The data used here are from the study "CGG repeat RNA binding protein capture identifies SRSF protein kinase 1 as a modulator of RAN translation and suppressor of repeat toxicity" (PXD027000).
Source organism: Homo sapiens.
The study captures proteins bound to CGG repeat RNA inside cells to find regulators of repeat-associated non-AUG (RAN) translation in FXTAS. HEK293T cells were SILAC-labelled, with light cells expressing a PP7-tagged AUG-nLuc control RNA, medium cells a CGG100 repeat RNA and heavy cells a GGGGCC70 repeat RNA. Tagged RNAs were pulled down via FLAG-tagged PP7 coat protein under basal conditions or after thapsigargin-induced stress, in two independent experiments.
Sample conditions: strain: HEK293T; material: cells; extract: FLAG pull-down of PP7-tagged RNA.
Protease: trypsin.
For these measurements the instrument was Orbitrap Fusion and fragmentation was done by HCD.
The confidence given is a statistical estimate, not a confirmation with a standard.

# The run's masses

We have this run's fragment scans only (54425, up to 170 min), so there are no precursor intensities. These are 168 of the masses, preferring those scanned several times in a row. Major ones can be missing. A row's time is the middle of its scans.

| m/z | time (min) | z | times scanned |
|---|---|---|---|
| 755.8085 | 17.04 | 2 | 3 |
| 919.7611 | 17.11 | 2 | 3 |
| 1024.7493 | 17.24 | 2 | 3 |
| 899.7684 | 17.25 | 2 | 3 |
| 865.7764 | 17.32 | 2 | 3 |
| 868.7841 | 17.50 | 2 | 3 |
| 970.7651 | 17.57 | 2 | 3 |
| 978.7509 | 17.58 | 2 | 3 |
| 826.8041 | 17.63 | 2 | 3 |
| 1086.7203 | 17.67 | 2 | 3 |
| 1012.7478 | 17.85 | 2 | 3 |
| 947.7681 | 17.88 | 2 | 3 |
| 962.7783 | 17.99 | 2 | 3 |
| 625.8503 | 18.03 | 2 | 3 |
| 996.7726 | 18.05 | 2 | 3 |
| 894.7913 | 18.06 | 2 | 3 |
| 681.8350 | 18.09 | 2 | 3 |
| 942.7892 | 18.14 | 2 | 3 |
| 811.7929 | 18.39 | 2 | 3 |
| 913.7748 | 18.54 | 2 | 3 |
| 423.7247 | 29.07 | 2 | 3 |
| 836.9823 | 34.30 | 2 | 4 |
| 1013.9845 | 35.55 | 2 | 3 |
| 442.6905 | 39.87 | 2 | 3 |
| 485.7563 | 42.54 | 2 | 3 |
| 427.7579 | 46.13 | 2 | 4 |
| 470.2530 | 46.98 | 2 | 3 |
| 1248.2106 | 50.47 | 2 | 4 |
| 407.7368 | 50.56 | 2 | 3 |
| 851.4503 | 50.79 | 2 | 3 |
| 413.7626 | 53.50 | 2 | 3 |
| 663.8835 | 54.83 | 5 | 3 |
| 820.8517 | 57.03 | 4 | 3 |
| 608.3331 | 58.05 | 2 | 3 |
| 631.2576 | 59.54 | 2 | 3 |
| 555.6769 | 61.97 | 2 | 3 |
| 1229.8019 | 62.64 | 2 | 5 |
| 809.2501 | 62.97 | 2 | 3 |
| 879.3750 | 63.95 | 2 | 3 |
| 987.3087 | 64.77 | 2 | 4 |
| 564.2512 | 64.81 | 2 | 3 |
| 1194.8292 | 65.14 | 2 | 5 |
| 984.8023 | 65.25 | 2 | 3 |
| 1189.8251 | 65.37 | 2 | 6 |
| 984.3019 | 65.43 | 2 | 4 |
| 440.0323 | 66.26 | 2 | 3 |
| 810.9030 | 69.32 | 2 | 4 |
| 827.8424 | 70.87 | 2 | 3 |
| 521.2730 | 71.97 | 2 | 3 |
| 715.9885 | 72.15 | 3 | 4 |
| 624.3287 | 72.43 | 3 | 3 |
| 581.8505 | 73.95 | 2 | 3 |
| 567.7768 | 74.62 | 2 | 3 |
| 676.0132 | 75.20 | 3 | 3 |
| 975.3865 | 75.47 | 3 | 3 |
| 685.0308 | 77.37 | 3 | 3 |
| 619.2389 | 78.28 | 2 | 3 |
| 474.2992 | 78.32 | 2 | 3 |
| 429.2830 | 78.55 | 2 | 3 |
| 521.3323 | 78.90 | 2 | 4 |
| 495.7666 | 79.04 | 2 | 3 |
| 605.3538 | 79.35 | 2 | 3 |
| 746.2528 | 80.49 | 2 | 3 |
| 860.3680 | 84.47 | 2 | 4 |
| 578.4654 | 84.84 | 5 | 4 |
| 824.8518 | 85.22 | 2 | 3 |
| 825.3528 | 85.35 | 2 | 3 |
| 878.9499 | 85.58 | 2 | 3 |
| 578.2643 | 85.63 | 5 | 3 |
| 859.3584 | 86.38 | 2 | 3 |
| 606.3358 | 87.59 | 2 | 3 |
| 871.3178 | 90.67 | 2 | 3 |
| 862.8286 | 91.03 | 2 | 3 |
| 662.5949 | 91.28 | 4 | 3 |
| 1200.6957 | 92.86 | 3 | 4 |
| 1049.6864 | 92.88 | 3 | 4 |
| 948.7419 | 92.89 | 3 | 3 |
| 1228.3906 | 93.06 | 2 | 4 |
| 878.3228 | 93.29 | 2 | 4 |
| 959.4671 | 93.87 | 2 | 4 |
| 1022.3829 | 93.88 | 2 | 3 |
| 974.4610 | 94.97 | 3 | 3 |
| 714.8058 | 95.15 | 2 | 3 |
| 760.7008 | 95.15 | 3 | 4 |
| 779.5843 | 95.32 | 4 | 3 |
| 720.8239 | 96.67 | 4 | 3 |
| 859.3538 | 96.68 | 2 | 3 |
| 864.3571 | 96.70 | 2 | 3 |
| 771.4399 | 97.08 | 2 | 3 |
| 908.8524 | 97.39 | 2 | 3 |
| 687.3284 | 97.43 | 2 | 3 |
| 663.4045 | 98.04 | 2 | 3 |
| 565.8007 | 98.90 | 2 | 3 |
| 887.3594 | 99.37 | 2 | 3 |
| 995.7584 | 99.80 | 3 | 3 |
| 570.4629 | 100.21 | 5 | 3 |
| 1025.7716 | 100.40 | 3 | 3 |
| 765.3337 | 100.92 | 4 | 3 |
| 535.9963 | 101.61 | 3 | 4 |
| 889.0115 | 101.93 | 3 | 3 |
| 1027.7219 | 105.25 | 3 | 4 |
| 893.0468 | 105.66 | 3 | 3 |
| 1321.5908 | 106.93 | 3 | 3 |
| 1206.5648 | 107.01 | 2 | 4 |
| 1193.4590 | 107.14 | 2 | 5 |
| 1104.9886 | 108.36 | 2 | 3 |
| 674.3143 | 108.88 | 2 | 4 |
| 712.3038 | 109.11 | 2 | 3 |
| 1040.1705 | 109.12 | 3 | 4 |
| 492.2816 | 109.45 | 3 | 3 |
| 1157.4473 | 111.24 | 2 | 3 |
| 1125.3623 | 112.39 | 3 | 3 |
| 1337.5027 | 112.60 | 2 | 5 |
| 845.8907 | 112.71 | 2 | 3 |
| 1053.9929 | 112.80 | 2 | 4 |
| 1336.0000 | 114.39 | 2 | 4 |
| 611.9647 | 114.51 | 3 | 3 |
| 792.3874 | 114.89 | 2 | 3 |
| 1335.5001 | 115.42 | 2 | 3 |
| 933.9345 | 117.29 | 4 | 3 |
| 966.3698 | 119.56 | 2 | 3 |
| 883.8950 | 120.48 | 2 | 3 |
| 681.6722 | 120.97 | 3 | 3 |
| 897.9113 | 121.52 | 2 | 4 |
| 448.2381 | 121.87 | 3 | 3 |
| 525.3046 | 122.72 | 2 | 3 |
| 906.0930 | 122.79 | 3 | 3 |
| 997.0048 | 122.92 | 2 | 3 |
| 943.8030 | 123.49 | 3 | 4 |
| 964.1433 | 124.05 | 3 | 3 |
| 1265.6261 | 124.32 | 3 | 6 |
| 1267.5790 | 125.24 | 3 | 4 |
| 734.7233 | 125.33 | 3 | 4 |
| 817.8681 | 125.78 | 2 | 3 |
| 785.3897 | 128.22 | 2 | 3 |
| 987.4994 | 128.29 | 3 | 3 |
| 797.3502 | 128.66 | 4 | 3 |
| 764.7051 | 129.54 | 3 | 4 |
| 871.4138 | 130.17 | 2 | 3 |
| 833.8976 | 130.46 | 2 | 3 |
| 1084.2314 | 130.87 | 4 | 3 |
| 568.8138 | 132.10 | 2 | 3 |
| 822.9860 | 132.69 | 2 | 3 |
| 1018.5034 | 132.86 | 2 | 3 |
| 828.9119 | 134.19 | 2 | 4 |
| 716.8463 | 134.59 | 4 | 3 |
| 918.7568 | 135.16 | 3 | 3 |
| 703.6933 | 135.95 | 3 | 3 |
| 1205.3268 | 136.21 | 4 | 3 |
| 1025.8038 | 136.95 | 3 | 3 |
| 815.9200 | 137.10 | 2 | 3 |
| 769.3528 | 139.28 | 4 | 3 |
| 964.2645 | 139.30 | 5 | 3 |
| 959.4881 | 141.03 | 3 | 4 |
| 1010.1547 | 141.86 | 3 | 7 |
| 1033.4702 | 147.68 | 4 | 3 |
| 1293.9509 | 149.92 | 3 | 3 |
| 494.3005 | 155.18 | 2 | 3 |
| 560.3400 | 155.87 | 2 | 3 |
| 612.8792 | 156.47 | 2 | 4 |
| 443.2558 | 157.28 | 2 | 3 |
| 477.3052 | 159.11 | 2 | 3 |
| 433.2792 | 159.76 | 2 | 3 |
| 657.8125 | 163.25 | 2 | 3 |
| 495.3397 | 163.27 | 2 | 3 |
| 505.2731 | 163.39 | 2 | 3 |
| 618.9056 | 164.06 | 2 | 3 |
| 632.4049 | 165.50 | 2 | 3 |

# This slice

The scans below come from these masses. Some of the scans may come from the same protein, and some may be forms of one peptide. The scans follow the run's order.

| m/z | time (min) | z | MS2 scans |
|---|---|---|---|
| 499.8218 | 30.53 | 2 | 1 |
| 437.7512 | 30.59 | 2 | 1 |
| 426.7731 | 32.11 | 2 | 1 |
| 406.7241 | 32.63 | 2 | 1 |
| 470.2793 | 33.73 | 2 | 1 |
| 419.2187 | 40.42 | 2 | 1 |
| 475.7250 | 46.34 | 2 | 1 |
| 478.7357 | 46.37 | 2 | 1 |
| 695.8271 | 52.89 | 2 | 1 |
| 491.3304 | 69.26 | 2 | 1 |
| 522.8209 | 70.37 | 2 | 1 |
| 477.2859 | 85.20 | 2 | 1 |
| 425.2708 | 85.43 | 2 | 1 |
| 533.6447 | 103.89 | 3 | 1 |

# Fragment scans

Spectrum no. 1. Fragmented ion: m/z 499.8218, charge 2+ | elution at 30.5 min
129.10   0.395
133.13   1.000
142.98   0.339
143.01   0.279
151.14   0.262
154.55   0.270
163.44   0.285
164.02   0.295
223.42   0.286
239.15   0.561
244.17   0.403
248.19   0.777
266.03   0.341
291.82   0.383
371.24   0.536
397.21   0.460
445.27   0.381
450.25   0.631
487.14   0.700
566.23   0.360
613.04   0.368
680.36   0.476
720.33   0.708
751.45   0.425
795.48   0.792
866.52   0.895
Rank 1: K[Label:2H(4)]AASGEAK[Label:2H(4)]PK[Label:2H(4)]
Probability correct: 0.70
What each peak is: y1-H2O+ (133.13) | y1+ (151.14) | y2+ (248.19) | b8+ (751.45) | y8+ (795.48) | y9+ (866.52)

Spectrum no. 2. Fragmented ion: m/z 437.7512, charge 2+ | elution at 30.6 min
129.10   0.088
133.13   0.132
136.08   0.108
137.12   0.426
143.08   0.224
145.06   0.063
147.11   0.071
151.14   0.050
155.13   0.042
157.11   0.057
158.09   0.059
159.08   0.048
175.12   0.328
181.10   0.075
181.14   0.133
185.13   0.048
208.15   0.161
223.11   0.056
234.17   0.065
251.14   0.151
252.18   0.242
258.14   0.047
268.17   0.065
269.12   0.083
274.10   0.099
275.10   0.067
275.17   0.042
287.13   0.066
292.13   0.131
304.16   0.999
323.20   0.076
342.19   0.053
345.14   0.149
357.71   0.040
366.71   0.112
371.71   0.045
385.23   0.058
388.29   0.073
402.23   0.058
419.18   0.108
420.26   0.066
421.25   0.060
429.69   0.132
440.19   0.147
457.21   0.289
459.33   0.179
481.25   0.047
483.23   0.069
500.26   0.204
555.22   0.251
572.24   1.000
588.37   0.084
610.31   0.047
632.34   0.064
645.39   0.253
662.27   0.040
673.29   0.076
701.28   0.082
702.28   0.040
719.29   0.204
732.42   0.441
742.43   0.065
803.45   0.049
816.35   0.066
Rank 1: AASGEAK[Label:13C(6)15N(2)]PK[Label:13C(6)15N(2)]
Probability correct: 0.99
What each peak is: y1-H2O+ (137.12) | b2+ (143.08) | y1+ (155.13) | y2-H2O+ (234.17) | y2+ (252.18) | b4-H2O+ (269.12) | SGE internal (274.10) | b4+ (287.13) | y6++ (323.20) | ASGE internal (345.14) | y7-H2O++ (357.71) | y7++ (366.71) | y3+ (388.29) | y8++ (402.23) | y4+ (459.33) | y5+ (588.37) | y6+ (645.39) | y7+ (732.42) | y8+ (803.45)

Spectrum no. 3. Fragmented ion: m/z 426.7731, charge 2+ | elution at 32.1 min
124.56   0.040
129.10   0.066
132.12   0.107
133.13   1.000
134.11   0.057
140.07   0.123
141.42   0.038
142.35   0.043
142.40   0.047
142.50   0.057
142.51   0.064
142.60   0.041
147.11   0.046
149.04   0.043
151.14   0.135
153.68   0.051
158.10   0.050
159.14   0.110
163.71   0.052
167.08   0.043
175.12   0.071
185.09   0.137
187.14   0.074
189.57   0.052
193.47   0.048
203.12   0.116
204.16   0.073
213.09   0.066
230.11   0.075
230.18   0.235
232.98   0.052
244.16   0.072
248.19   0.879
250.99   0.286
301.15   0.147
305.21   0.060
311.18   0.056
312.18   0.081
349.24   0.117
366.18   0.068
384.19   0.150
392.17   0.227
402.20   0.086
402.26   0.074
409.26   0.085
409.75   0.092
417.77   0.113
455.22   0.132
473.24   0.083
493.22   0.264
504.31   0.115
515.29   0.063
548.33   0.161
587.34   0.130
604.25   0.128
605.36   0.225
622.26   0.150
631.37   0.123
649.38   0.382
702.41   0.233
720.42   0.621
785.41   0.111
Rank 1: K[Label:2H(4)]ATGAATPK[Label:2H(4)]
Probability correct: 0.99
What each peak is: y1-H2O+ (133.13) | y1-NH3+ (134.11) | y1+ (151.14) | b2-NH3+ (187.14) | b2+ (204.16) | ATG internal (230.11) | y2-H2O+ (230.18) | y2+ (248.19) | ATGA internal (301.15) | b3+ (305.21) | y3+ (349.24) | y4-H2O+ (402.26) | precursor-H2O++ (417.77) | b6+ (504.31) | y6+ (548.33) | b7-H2O+ (587.34) | b7+ (605.36) | y7-H2O+ (631.37) | y7+ (649.38) | b8+ (702.41) | y8+ (720.42)

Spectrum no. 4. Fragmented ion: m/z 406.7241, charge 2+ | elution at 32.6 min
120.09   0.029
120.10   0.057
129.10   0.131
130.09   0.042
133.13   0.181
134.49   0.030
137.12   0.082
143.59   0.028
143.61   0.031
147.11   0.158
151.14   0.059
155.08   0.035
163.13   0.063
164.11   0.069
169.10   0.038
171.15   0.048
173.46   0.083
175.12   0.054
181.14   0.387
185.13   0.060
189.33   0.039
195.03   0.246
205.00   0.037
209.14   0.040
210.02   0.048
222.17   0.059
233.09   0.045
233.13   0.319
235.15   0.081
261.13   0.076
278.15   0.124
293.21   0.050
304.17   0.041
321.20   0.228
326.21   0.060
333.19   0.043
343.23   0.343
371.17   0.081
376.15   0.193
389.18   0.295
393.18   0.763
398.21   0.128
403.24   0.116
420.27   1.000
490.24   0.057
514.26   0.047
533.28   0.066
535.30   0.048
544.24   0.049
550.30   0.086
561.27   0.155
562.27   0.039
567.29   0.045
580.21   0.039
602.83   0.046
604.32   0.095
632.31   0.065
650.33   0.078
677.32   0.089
Rank 1: R[Label:13C(6)]DDPAAR[Label:13C(6)]
Probability correct: 0.99
What each peak is: y1-H2O+ (163.13) | y1-NH3+ (164.11) | PA internal (169.10) | y1+ (181.14) | y2-NH3+ (235.15) | b2-NH3+ (261.13) | b2+ (278.15) | b3-NH3+ (376.15) | b3+ (393.18) | precursor-NH3++ (398.21) | y4-NH3+ (403.24) | y4+ (420.27) | b4+ (490.24) | a5+ (533.28) | y5+ (535.30) | b5-NH3+ (544.24) | b5+ (561.27) | a6+ (604.32) | b6+ (632.31) | y6+ (650.33)

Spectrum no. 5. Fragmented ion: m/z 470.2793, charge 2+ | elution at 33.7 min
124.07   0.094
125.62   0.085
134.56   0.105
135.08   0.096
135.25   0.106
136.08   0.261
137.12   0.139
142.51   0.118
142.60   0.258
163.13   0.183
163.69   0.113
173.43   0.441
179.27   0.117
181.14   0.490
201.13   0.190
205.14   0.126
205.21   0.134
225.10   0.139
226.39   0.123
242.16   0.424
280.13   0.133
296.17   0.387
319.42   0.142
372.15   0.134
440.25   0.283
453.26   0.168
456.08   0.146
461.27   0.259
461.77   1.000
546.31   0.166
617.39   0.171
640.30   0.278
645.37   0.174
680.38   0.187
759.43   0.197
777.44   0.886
Rank 1: R[Label:13C(6)]PAQSVNR[Label:13C(6)]
Probability correct: 0.99
What each peak is: y1-H2O+ (163.13) | y1+ (181.14) | y5-H2O++ (296.17) | precursor-H2O++ (461.27) | precursor-NH3++ (461.77) | b5+ (546.31) | a6+ (617.39) | b6+ (645.37) | y6+ (680.38) | b7+ (759.43) | y7+ (777.44)

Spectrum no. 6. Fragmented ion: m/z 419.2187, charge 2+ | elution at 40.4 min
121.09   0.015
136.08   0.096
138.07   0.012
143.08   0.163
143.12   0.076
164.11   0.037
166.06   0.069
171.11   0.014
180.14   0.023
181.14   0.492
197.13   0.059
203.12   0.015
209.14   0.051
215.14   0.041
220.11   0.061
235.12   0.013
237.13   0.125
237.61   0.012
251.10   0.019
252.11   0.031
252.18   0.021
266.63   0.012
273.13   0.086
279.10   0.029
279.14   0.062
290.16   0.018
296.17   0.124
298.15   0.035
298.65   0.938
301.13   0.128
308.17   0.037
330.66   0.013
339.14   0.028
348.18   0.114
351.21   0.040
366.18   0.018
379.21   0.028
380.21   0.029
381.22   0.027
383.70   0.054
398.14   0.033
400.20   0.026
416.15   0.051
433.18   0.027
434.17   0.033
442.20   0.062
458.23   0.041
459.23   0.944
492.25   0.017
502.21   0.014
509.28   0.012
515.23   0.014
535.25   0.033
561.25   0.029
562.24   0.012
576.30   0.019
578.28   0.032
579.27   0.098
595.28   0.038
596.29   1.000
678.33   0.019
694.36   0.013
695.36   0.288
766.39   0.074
Rank 1: AAVHYDR[Label:13C(6)]
Probability correct: 0.99
What each peak is: imm Y (136.08) | b2+ (143.08) | AV-CO internal (143.12) | y1-NH3+ (164.11) | AV internal (171.11) | y1+ (181.14) | VH-CO internal (209.14) | VH internal (237.13) | YD-CO internal (251.10) | HY-CO internal (273.13) | YD internal (279.10) | y2-NH3+ (279.14) | y2+ (296.17) | y4++ (298.65) | HY internal (301.13) | AVH internal (308.17) | y5++ (348.18) | a4+ (351.21) | b4+ (379.21) | y6++ (383.70) | VHY internal (400.20) | HYD internal (416.15) | y3-NH3+ (442.20) | y3+ (459.23) | y4-H2O+ (578.28) | y4-NH3+ (579.27) | y4+ (596.29) | y5-NH3+ (678.33) | y5+ (695.36) | y6+ (766.39)

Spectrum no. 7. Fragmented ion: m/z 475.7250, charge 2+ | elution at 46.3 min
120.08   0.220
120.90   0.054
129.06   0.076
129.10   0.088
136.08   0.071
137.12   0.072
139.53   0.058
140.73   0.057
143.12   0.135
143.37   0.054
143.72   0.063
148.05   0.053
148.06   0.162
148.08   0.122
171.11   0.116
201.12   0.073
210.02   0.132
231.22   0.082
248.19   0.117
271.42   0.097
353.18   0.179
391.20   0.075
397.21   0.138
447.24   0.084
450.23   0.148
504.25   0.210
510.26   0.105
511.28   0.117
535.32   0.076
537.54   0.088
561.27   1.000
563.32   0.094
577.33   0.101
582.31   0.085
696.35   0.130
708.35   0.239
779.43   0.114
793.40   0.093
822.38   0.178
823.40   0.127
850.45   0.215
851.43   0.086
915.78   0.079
Rank 1: GAGGFGGGGGTR
Probability correct: 0.90
What each peak is: imm F (120.08) | b2+ (129.06) | y5+ (447.24) | y6+ (504.25) | y7+ (561.27) | y8+ (708.35) | y10+ (822.38)

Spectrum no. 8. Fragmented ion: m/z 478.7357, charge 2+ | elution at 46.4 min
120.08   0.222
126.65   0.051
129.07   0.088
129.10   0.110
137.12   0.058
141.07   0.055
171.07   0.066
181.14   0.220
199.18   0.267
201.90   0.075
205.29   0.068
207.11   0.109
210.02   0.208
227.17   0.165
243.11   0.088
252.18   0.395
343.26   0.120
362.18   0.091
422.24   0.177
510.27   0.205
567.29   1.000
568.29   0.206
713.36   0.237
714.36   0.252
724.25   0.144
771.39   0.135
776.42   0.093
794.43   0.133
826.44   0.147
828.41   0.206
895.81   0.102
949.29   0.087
Relative to scan 7, the neutral mass is about 6.02 Da heavier. The peaks in common include that scan's b2+. Shifted by that mass: scan 7's y6+ to 510.27, y7+ to 567.29, y8+ to 714.36, y10+ to 828.41.
Rank 1: GAGGFGGGGGTR[Label:13C(6)]
Probability correct: 0.99
What each peak is: imm F (120.08) | b2+ (129.07) | y1+ (181.14) | b4+ (243.11) | y6+ (510.27) | y7+ (567.29) | y8+ (714.36) | y9+ (771.39) | y10+ (828.41)

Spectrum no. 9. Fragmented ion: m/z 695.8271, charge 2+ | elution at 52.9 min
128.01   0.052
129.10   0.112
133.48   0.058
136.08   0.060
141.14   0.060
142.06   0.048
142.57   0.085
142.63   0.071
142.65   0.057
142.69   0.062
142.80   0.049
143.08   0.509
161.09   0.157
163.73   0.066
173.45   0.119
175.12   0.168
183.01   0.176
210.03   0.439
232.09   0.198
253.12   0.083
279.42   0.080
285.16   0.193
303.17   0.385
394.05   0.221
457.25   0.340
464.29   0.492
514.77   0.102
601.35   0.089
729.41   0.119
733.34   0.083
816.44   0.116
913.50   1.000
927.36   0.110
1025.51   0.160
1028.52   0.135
Rank 1: SGSMDPSGAHPSVR[Label:13C(6)]
Probability correct: 0.99
What each peak is: b3+ (232.09) | y9++ (457.25) | y4+ (464.29) | y10++ (514.77) | y5+ (601.35) | y7+ (729.41) | y8+ (816.44) | y9+ (913.50) | b10+ (927.36) | y10+ (1028.52)

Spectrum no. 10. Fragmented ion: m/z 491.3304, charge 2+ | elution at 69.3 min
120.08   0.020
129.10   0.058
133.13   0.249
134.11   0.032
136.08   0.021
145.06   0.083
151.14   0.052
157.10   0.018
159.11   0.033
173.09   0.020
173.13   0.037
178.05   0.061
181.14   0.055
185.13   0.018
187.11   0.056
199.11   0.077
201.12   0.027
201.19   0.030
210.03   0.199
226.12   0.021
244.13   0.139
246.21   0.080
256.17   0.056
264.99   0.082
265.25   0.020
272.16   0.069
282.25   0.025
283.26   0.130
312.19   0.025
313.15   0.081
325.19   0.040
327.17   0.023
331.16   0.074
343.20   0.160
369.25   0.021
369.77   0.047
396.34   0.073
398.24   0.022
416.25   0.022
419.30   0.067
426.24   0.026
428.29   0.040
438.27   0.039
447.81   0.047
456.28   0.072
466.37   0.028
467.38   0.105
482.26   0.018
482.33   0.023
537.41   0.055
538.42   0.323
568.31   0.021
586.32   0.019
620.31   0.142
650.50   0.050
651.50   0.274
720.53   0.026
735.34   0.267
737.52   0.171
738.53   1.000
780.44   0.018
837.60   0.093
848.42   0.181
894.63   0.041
Rank 1: SGVSLAALK[Label:2H(4)]K[Label:2H(4)]
Probability correct: 0.99
What each peak is: GV-CO internal (129.10) | y1-H2O+ (133.13) | y1-NH3+ (134.11) | b2+ (145.06) | y1+ (151.14) | GV internal (157.10) | VS-CO internal (159.11) | SL-CO internal (173.13) | LA internal (185.13) | VS internal (187.11) | SL internal (201.12) | b3-H2O+ (226.12) | b3+ (244.13) | LK[Label:2H(4)] internal (246.21) | LAA internal (256.17) | y2-H2O+ (265.25) | SLA internal (272.16) | y2+ (283.26) | b4-H2O+ (313.15) | b4+ (331.16) | SLAA internal (343.20) | LAAL internal (369.25) | y7++ (369.77) | y3+ (396.34) | y8++ (419.30) | b5-H2O+ (426.24) | y9++ (447.81) | y4+ (467.38) | precursor-H2O++ (482.33) | y5+ (538.42) | b7-H2O+ (568.31) | b7+ (586.32) | y6+ (651.50) | y7-H2O+ (720.53) | y7+ (738.53) | y8+ (837.60) | y9+ (894.63)

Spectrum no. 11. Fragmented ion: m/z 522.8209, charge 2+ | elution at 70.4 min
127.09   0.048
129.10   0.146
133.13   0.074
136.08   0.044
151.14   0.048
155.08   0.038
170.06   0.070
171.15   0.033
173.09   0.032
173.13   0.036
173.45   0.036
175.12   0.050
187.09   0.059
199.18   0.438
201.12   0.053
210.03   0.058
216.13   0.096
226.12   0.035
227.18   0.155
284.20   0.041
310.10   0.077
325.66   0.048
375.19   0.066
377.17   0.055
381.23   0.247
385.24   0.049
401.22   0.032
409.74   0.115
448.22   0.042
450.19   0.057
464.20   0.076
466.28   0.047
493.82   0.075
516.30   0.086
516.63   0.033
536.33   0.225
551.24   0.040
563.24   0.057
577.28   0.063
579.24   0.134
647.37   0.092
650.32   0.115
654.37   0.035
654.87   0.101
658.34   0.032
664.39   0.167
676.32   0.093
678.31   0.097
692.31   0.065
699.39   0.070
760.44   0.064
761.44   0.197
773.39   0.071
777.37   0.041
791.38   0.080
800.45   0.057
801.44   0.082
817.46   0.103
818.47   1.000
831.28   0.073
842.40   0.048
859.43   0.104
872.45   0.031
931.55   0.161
Rank 1: ILGPQGNTIK[Label:2H(4)]
Probability correct: 0.99
What each peak is: GP-CO internal (127.09) | y1-H2O+ (133.13) | y1+ (151.14) | GP internal (155.08) | a2+ (199.18) | PQ internal (226.12) | b2+ (227.18) | b3+ (284.20) | y7++ (381.23) | y8-NH3++ (401.22) | y8++ (409.74) | y9++ (466.28) | y5+ (536.33) | y6-NH3+ (647.37) | y6+ (664.39) | y7+ (761.44) | y8-NH3+ (801.44) | y8+ (818.47) | y9+ (931.55)

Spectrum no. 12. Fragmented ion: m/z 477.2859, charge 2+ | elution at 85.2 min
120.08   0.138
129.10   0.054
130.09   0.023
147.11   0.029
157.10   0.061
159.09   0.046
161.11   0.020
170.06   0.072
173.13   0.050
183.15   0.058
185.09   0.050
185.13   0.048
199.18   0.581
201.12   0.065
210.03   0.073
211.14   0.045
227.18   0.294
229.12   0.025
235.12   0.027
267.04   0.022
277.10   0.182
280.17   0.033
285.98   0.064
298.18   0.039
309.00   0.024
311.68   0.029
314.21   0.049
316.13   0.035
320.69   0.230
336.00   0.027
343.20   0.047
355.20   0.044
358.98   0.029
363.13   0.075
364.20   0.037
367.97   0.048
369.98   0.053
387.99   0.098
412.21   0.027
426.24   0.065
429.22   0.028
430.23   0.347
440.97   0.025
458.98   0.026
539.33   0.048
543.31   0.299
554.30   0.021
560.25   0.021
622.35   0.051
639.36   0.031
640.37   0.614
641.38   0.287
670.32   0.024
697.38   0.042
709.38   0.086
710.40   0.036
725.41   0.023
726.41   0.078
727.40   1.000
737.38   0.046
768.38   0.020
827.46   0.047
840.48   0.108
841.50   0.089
Rank 1: LLSPLSSAR[Label:13C(6)15N(4)]
Probability correct: 0.99
What each peak is: SP-CO internal (157.10) | LS-CO internal (173.13) | PL-CO internal (183.15) | SP internal (185.09) | y1+ (185.13) | a2+ (199.18) | LS internal (201.12) | PL internal (211.14) | b2+ (227.18) | LSP-H2O internal (280.17) | LSP internal (298.18) | y6-H2O++ (311.68) | b3+ (314.21) | y6++ (320.69) | y3+ (343.20) | y7-H2O++ (355.20) | y7++ (364.20) | y4+ (430.23) | y5+ (543.31) | y6-H2O+ (622.35) | y6+ (640.37) | y7+ (727.40) | y8+ (840.48)

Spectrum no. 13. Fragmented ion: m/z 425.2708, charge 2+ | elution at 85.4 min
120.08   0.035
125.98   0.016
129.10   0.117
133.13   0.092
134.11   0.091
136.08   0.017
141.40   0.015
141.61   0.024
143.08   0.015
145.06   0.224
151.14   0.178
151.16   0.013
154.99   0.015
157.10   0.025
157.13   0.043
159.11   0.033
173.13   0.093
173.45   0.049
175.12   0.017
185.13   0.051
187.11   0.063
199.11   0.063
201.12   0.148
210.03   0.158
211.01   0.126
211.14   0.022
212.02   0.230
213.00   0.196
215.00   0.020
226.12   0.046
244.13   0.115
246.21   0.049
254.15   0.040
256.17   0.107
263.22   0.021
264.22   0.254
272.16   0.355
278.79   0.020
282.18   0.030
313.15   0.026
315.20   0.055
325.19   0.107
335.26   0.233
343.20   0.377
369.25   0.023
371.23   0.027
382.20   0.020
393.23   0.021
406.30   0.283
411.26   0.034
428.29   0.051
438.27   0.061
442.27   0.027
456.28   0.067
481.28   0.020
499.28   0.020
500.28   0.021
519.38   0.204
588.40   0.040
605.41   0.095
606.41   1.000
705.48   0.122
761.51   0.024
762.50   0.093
Against scan 10, the neutral mass is about 132.12 Da lighter. The peaks in common include scan 10's b2+, b3+ and y1+. Moved by the same mass: scan 10's y3+ to 264.22 (y2+ here), y4+ to 335.26 (y3+ here), y5+ to 406.30 (y4+ here), y6+ to 519.38 (y5+ here), y7+ to 606.41 (y6+ here).
Rank 1: SGVSLAALK[Label:2H(4)]
Probability correct: 0.99
What each peak is: GV-CO internal (129.10) | y1-H2O+ (133.13) | y1-NH3+ (134.11) | AA internal (143.08) | b2+ (145.06) | y1+ (151.14) | GV internal (157.10) | LA-CO internal (157.13) | VS-CO internal (159.11) | SL-CO internal (173.13) | LA internal (185.13) | VS internal (187.11) | SL internal (201.12) | b3-H2O+ (226.12) | b3+ (244.13) | y2-H2O+ (246.21) | SLA-H2O internal (254.15) | LAA internal (256.17) | y2+ (264.22) | SLA internal (272.16) | b4-H2O+ (313.15) | y3+ (335.26) | SLAA internal (343.20) | LAAL internal (369.25) | VSLA internal (371.23) | y4+ (406.30) | y5+ (519.38) | y6-H2O+ (588.40) | y6+ (606.41) | y7+ (705.48) | y8+ (762.50)

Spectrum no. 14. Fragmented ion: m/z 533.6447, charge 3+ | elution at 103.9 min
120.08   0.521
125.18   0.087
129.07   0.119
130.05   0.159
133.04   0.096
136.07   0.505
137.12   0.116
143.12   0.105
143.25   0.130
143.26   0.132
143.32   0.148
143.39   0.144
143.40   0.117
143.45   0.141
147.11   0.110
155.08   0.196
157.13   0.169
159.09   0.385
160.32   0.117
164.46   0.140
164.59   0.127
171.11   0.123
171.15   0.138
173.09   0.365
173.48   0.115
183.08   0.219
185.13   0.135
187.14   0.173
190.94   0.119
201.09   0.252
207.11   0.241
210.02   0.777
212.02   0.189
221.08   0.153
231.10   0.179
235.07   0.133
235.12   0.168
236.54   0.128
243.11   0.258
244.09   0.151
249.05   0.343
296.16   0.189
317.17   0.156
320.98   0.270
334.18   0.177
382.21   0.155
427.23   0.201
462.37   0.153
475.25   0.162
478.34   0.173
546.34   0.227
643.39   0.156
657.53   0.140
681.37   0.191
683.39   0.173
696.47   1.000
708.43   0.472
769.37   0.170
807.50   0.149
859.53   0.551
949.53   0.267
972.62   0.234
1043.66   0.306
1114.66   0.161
Rank 1: EALGGQALYPHVLVK[Label:2H(4)]
Probability correct: 0.99
What each peak is: imm Y (136.07) | a2+ (173.09) | b2-H2O+ (183.08) | b2+ (201.09) | GGQ internal (243.11) | b3-H2O+ (296.16) | y4+ (462.37) | PHVLV internal (546.34) | y12++ (643.39) | y6+ (696.47) | y7+ (859.53) | y8+ (972.62) | y9+ (1043.66)

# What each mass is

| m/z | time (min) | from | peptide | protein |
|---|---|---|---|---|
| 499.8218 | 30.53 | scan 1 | K[Label:2H(4)]AASGEAK[Label:2H(4)]PK[Label:2H(4)] (uncertain) | H1-4 (or a close relative), if the peptide is right |
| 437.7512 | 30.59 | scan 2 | AASGEAK[Label:13C(6)15N(2)]PK[Label:13C(6)15N(2)] | H1-4 (or a close relative) |
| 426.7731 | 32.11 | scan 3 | K[Label:2H(4)]ATGAATPK[Label:2H(4)] | H1-4 |
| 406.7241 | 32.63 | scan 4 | R[Label:13C(6)]DDPAAR[Label:13C(6)] | KHDRBS1 |
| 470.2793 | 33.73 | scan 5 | R[Label:13C(6)]PAQSVNR[Label:13C(6)] | ALYREF |
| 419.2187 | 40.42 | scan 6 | AAVHYDR[Label:13C(6)] | ALYREF |
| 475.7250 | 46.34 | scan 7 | GAGGFGGGGGTR | ALYREF |
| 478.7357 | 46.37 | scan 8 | GAGGFGGGGGTR[Label:13C(6)] | ALYREF |
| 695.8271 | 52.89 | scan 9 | SGSMDPSGAHPSVR[Label:13C(6)] | KHDRBS1 |
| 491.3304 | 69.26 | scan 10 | SGVSLAALK[Label:2H(4)]K[Label:2H(4)] | H1-4 (or a close relative) |
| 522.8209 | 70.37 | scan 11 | ILGPQGNTIK[Label:2H(4)] | KHDRBS1 |
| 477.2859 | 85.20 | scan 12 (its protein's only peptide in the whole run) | LLSPLSSAR[Label:13C(6)15N(4)] | RAVER1 (rests on one peptide) |
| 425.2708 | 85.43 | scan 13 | SGVSLAALK[Label:2H(4)] | H1-4 (or a close relative) |
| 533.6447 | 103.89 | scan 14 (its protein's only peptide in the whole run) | EALGGQALYPHVLVK[Label:2H(4)] | HNRNPUL1 (rests on one peptide) |

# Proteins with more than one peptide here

- Scans 2, 3, 10 and 13: 4 peptides of Histone H1.4 (H1-4, P10412). These scans cover residues 55-64, 111-119 and 140-148 of its 219 residues. 3 of the peptides could also come from a close relative. Scan 1 may belong here too.
- Scans 4, 9 and 11: 3 peptides of KH domain-containing, RNA-binding, signal transduction-associated protein 1 (KHDRBS1, Q07666). These scans cover residues 4-10, 18-31 and 176-185 of its 443 residues.
- Scans 5, 6, 7 and 8: 3 peptides of THO complex subunit 4 (ALYREF, Q86V81). These scans cover residues 135-141, 190-197 and 205-216 of its 257 residues.